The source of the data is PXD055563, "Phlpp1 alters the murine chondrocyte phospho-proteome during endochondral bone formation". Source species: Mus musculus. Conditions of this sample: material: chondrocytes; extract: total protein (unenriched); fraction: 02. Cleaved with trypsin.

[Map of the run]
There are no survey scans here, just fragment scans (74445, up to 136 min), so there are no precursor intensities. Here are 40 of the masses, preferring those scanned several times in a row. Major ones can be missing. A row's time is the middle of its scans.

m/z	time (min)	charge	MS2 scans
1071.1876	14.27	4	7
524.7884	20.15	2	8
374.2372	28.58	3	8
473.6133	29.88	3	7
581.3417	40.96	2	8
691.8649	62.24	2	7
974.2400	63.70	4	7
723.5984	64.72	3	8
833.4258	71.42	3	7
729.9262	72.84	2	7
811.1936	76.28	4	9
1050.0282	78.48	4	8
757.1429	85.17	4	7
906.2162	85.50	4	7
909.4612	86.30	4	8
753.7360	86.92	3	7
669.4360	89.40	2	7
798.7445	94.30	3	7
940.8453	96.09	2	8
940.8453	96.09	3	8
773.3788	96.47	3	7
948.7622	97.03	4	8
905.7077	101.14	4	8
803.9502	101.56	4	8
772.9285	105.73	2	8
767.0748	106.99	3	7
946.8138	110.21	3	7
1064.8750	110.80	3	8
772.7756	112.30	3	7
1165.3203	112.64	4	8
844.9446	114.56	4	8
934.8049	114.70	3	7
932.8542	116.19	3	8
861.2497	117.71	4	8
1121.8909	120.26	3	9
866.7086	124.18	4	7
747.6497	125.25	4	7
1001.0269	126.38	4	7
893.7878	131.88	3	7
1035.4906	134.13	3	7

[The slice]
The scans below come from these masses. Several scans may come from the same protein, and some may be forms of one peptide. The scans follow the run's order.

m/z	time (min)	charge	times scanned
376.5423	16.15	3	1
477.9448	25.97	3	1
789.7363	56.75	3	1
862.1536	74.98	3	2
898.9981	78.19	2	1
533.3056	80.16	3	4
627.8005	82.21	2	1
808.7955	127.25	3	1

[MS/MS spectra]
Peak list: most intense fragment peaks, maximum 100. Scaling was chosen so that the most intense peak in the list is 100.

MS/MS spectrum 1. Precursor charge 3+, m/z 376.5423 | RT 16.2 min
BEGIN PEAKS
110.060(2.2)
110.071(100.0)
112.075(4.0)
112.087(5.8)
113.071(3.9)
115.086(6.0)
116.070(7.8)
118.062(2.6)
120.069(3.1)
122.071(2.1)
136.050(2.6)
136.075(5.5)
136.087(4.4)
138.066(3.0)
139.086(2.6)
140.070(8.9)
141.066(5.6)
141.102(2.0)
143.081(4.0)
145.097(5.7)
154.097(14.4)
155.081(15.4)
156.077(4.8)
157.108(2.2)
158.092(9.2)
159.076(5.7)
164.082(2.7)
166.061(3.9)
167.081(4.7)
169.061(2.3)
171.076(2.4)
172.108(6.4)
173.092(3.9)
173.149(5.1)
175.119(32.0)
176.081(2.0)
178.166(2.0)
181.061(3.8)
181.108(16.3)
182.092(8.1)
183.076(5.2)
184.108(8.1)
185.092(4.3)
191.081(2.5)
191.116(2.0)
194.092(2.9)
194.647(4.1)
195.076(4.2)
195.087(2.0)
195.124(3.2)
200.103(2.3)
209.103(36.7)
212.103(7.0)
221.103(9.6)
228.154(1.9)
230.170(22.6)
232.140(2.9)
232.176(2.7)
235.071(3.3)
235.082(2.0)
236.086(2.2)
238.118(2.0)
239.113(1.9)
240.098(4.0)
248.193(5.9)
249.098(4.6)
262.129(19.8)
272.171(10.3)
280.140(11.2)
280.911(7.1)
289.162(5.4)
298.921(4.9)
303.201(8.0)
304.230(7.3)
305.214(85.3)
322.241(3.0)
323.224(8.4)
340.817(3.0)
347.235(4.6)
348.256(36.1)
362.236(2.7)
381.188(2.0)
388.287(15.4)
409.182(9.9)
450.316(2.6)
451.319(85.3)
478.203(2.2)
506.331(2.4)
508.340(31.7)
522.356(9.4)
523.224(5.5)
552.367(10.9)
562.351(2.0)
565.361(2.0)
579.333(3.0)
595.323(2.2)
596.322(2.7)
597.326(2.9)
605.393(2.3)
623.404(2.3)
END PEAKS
Proposed sequence: HAAENPGK(+304.21) (confidence 98%)
From: Heterogeneous nuclear ribonucleoprotein U (Hnrnpu, Q8VEK3)
Marked peaks: Imm-H = 110.071; a2 = 181.108; b2 = 209.103; b3-H2O = 262.129; b3 = 280.140; y3 2+ = 303.201; whole tag = 305.214; a4 = 381.188; b4 = 409.182; y1 = 451.319; y2 = 508.340; b5 = 523.224; y3 = 605.393

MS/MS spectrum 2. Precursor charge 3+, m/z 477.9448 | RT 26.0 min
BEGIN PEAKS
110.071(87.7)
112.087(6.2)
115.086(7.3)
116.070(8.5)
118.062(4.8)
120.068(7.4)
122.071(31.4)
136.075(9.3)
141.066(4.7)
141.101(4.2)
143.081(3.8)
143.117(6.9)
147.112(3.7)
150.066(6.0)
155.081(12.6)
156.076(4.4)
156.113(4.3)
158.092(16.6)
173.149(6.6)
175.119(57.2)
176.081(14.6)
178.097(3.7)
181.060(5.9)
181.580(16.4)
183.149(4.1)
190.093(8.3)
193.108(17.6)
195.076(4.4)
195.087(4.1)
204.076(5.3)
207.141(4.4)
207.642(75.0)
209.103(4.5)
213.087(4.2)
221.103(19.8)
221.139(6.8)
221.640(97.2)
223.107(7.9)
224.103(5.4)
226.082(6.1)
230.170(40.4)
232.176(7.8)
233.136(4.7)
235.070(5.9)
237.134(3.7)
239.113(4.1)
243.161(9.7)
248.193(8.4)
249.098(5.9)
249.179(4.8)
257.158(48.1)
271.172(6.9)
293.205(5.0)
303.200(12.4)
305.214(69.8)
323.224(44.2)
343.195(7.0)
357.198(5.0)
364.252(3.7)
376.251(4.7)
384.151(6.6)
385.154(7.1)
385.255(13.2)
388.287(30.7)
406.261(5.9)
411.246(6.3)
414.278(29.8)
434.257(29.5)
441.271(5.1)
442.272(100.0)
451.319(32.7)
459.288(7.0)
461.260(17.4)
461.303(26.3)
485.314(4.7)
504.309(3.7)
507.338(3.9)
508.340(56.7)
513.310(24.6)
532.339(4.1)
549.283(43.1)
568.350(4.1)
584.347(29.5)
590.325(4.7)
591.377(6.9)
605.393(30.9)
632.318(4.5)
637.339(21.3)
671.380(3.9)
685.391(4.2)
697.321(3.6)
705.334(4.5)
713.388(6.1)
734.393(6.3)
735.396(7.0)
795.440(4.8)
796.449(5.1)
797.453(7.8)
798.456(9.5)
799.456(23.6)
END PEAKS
Against scan 1, this peptide measures about 304.21 Da heavier. Shared peaks include scan 1's y1, y2, y3 and y3 2+. Moved by the same mass: that scan's b2 to 513.310, b3 to 584.347, b4 to 713.388.
Proposed sequence: (+304.21)-HAAENPGK(+304.21) (confidence 99%)
From: Heterogeneous nuclear ribonucleoprotein U (Hnrnpu, Q8VEK3)
Marked peaks: Imm-H = 110.071; b1 2+ = 221.640; b2 2+ = 257.158; y3 2+ = 303.200; whole tag = 305.214; b4 2+ = 357.198; a1 = 414.278; b1 = 442.272; y1 = 451.319; a2 = 485.314; y2 = 508.340; b2 = 513.310; b3 = 584.347; y3 = 605.393; a4 = 685.391; b4 = 713.388

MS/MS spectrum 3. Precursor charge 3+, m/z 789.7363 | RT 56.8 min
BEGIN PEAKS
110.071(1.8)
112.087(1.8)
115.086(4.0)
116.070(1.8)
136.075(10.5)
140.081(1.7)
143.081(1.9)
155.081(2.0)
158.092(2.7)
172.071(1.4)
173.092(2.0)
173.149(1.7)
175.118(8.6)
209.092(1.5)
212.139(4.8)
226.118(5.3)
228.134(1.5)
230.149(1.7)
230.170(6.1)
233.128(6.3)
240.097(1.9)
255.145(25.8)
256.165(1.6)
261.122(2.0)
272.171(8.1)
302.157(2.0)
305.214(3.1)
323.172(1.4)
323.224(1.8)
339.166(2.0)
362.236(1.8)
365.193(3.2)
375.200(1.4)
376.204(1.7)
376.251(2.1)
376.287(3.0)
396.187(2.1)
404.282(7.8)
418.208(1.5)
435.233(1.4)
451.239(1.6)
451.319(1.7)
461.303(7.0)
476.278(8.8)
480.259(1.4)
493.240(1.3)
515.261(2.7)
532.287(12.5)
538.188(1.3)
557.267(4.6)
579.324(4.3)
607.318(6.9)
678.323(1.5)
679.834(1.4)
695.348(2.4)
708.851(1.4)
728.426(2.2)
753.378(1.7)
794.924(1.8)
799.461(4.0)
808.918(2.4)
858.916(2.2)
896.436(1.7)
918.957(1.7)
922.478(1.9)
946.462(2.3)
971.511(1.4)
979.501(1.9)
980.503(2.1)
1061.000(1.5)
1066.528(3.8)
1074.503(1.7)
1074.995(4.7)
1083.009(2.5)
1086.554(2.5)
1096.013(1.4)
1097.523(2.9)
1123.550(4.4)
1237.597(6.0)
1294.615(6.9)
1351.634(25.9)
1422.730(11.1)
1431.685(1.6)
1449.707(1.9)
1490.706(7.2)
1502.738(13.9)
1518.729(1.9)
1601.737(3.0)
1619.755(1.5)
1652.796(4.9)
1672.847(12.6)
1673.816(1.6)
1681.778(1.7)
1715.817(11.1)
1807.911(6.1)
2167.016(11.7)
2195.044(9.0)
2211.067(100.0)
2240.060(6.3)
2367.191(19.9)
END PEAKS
Proposed sequence: (+304.21)-GNMPQR(+28.03)GGGGGSGGIGYPYPR (confidence 85%); else another sequence or form (confidence 15%)
From: Heterogeneous nuclear ribonucleoprotein U (Hnrnpu, Q8VEK3)
Marked peaks: Imm-R-NH3 = 112.087; Imm-Y = 136.075; y1-NH3 = 158.092; int GGG = 172.071; y1 = 175.118; int GGI = 228.134; y2-NH3 = 255.145; y2 = 272.171; whole tag = 305.214; b1 = 362.236; y3-NH3 = 418.208; y3 = 435.233; b2 = 476.278; y4-NH3 = 515.261; y4 = 532.287; a3 = 579.324; b3 = 607.318; y5-NH3 = 678.323; y5 = 695.348; y8 = 922.478; y19 2+ = 946.462; y9 = 979.501; y9 M+1 = 980.503; y10 = 1066.528; y11 = 1123.550; y13 = 1237.597; y14 = 1294.615; y15 = 1351.634; b14 = 1502.738; y16-NH3 = 1518.729; b16 = 1672.847; precursor = 2367.191

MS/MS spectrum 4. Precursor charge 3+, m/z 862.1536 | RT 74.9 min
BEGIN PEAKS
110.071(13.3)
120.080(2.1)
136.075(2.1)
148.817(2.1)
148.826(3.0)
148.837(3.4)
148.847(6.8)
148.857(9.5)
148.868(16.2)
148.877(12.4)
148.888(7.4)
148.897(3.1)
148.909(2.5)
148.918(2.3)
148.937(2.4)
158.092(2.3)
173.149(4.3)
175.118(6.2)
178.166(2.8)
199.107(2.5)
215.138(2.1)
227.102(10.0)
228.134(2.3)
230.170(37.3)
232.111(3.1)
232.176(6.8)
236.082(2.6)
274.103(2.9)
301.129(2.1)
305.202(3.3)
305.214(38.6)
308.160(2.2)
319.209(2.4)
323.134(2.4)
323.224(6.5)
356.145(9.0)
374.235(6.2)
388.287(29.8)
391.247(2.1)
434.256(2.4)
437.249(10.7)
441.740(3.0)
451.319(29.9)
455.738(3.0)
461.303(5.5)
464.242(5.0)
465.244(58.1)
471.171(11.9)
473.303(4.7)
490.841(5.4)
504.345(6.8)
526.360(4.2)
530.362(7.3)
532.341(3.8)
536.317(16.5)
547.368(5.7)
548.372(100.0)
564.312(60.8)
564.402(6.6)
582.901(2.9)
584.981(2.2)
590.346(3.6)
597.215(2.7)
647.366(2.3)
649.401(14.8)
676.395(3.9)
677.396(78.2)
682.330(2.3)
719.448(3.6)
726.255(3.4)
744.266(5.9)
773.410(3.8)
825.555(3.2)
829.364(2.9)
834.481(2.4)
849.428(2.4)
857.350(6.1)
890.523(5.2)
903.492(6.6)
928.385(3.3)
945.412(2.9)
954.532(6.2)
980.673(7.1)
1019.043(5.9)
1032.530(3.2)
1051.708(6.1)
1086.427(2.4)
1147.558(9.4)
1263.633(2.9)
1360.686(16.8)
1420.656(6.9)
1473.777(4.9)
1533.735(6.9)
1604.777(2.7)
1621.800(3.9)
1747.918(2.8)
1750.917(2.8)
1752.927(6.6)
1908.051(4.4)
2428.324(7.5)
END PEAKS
Proposed sequence: (+304.21)-C(+57.02)VLPEEDSGELAK(+304.21)PK(+304.21) (confidence 99%)
From: Serine-threonine kinase receptor-associated protein (Strap, Q9Z1Z2)
Marked peaks: int PE-CO = 199.107; int PE = 227.102; int SGE = 274.103; whole tag = 305.214; int PEE = 356.145; a1 = 437.249; y1 = 451.319; b1 = 465.244; int PEED = 471.171; y3 2+ = 490.841; int AK(+304.21) = 504.345; y4 2+ = 526.360; y2-H2O = 530.362; a2 = 536.317; y2 = 548.372; b2 = 564.312; y5 2+ = 582.901; a3 = 649.401; b3 = 677.396; y8 2+ = 719.448; b5 = 903.492; y12 2+ = 954.532; y3 = 980.673; b13 2+ = 1019.043; b6 = 1032.530; y4 = 1051.708; b7 = 1147.558; b10 = 1420.656; b11 = 1533.735; b12 = 1604.777; y12 = 1908.051

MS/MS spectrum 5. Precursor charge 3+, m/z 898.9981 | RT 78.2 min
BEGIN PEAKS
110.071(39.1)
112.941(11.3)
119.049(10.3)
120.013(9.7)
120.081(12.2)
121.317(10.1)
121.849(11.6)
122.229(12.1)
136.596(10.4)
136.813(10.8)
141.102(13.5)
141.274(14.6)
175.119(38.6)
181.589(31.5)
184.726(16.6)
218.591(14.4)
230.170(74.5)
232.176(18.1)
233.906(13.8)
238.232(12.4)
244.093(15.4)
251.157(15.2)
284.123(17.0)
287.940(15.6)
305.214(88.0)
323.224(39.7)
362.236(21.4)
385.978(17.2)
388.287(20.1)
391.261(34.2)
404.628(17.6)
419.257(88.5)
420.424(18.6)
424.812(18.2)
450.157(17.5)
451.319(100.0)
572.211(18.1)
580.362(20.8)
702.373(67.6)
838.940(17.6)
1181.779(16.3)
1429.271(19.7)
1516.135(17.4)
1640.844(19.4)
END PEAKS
Proposed sequence: no reliable match

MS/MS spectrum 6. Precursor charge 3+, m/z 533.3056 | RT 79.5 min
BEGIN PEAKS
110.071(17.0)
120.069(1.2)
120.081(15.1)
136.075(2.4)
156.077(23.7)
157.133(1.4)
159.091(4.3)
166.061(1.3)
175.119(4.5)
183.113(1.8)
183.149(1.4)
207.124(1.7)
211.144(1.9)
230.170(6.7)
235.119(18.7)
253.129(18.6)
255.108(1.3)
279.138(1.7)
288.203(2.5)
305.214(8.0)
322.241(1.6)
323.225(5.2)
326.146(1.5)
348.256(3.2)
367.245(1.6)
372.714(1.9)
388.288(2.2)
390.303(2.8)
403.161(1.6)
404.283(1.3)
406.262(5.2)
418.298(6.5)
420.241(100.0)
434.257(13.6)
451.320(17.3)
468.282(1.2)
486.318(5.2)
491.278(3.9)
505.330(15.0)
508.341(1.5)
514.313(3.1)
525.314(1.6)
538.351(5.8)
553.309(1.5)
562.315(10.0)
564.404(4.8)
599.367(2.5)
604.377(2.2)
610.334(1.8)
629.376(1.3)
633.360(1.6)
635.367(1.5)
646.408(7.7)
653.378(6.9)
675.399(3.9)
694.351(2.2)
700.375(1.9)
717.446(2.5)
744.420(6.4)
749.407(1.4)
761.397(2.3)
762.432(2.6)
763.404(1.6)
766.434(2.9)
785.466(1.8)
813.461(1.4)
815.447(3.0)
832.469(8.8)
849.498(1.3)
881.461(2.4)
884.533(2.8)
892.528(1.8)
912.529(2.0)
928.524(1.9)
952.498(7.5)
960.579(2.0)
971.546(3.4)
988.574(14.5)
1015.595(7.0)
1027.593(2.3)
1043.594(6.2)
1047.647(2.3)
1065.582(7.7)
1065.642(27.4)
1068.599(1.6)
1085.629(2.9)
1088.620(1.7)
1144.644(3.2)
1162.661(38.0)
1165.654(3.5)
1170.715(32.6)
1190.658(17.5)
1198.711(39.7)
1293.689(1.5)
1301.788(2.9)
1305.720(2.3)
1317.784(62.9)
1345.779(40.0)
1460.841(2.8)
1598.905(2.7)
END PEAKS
Proposed sequence: (+304.21)-EVLADRPLFPH (confidence 99%)
From: Heterogeneous nuclear ribonucleoprotein U (Hnrnpu, Q8VEK3)
Marked peaks: Imm-H = 110.071; Imm-F = 120.081; y1 = 156.077; y2-H2O = 235.119; y2 = 253.129; whole tag = 305.214; int RPL = 367.245; a1 = 406.262; b1 = 434.257; a2 = 505.330; int RPLF = 514.313; y5 = 610.334; b3 = 646.408; b4 = 717.446; y6-NH3 = 749.407; y6 = 766.434; b5 = 832.469; y7 = 881.461; y8 = 952.498; a6 = 960.579; b6-NH3 = 971.546; b6 = 988.574; y9 = 1065.582; b7-NH3 = 1068.599; b7 = 1085.629; a8 = 1170.715; b8 = 1198.711; a9 = 1317.784; b9 = 1345.779

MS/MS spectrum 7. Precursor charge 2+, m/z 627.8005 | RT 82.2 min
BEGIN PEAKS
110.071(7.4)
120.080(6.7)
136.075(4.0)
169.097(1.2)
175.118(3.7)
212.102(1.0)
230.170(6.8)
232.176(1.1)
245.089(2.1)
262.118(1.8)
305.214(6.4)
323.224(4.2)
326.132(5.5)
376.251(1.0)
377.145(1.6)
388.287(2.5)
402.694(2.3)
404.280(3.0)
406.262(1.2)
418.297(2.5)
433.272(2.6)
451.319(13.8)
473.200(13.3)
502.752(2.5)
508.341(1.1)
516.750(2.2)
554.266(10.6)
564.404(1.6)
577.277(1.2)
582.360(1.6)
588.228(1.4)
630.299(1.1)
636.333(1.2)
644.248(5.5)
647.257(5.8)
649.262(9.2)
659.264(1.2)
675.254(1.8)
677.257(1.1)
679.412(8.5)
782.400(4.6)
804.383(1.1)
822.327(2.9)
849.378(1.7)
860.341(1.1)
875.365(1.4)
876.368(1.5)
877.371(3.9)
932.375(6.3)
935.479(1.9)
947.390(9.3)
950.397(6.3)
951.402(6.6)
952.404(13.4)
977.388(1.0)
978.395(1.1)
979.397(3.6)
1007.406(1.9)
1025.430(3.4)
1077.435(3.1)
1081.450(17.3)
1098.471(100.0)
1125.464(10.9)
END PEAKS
Proposed sequence: (+304.21)-QYADVEGF plus a sodium ion in place of a proton (+21.982 Da), site not determined (confidence 40%); else another sequence or form (confidence 60%)
From: Isoform 2 of Heterogeneous nuclear ribonucleoprotein K (Hnrnpk, P61979-2) (or a close relative), if the peptide is right
Marked peaks: Imm-F = 120.080; Imm-Y = 136.075; whole tag = 305.214; b1 = 433.272; y4 = 473.200; y5 = 588.228; y6 = 659.264; b4 = 782.400; y7 = 822.327

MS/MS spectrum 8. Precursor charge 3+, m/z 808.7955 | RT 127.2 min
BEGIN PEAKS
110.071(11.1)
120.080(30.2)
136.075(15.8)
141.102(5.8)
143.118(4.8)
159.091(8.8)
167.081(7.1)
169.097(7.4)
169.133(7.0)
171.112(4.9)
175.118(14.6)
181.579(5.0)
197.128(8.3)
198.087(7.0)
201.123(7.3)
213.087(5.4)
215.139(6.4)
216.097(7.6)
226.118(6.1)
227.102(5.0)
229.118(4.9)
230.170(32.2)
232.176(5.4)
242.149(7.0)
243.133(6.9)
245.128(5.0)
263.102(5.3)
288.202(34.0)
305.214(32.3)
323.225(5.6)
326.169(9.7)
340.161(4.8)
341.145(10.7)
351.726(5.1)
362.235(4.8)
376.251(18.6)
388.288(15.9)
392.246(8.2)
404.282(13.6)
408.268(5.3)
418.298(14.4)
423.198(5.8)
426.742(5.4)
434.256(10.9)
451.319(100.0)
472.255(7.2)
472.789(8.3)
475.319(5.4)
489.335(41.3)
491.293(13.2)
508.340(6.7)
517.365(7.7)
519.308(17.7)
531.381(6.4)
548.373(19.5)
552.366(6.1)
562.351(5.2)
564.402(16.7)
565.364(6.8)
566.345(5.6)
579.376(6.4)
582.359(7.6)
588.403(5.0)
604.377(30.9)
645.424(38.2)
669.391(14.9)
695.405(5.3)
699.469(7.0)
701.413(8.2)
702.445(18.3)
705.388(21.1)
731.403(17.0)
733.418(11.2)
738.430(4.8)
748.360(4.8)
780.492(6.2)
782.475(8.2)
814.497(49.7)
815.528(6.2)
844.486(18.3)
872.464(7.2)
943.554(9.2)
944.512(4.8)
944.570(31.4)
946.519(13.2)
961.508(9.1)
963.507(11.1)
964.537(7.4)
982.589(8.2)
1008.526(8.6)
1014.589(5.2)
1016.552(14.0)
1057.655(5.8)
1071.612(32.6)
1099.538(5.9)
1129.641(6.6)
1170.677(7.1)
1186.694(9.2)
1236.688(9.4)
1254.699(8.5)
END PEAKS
Proposed sequence: (+304.21)-ALPLDPAGNTVGAVIGSALDLR (confidence 99%)
From: Putative E3 ubiquitin-protein ligase UNKL (Unkl, Q5FWH2)
Marked peaks: y1 = 175.118; int GSA-H2O = 198.087; int GSA = 216.097; int PAG = 226.118; y2 = 288.202; whole tag = 305.214; int PLD = 326.169; int PAGN = 340.161; int DPAG = 341.145; b1 = 376.251; b2 = 489.335; b4 = 699.469; y7 = 731.403; b5 = 814.497; y8 = 844.486; y9 = 943.554; b7 = 982.589; y10 = 1014.589; y21-NH3 2+ = 1016.552; y11 = 1071.612; y12 = 1170.677; b10-H2O = 1236.688; b10 = 1254.699
Probable second peptide in the scan: (+304.21)-VLQGLEIELQSQLSMK(+304.21) (3+, m/z 808.81): y1 = 451.319; b2 = 517.365; y2 = 582.359; b3 = 645.424; y3 = 669.391; b4 = 702.445; y4 = 782.475; b5 = 815.528; b6 = 944.570; b7 = 1057.655; b8 = 1186.694

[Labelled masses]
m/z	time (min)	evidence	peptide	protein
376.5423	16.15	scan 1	HAAENPGK(+304.21)	Hnrnpu
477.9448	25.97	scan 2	(+304.21)-HAAENPGK(+304.21)	Hnrnpu
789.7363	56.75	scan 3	(+304.21)-GNMPQR(+28.03)GGGGGSGGIGYPYPR	Hnrnpu
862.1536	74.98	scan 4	(+304.21)-C(+57.02)VLPEEDSGELAK(+304.21)PK(+304.21)	Strap
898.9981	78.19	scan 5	unknown	-
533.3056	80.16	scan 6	(+304.21)-EVLADRPLFPH	Hnrnpu
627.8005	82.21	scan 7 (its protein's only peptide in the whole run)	(+304.21)-QYADVEGF + a sodium ion in place of a proton (+21.982 Da) (site open) (only a guess)	Hnrnpk (or a close relative), if the peptide is right (rests on one peptide)
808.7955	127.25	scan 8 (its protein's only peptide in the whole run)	(+304.21)-ALPLDPAGNTVGAVIGSALDLR	Unkl (rests on one peptide)

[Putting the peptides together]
- Scans 1, 2, 3 and 6: 3 peptides of Heterogeneous nuclear ribonucleoprotein U (Hnrnpu, Q8VEK3). These scans cover residues 413-423, 493-500 and 710-730 of its 800 residues.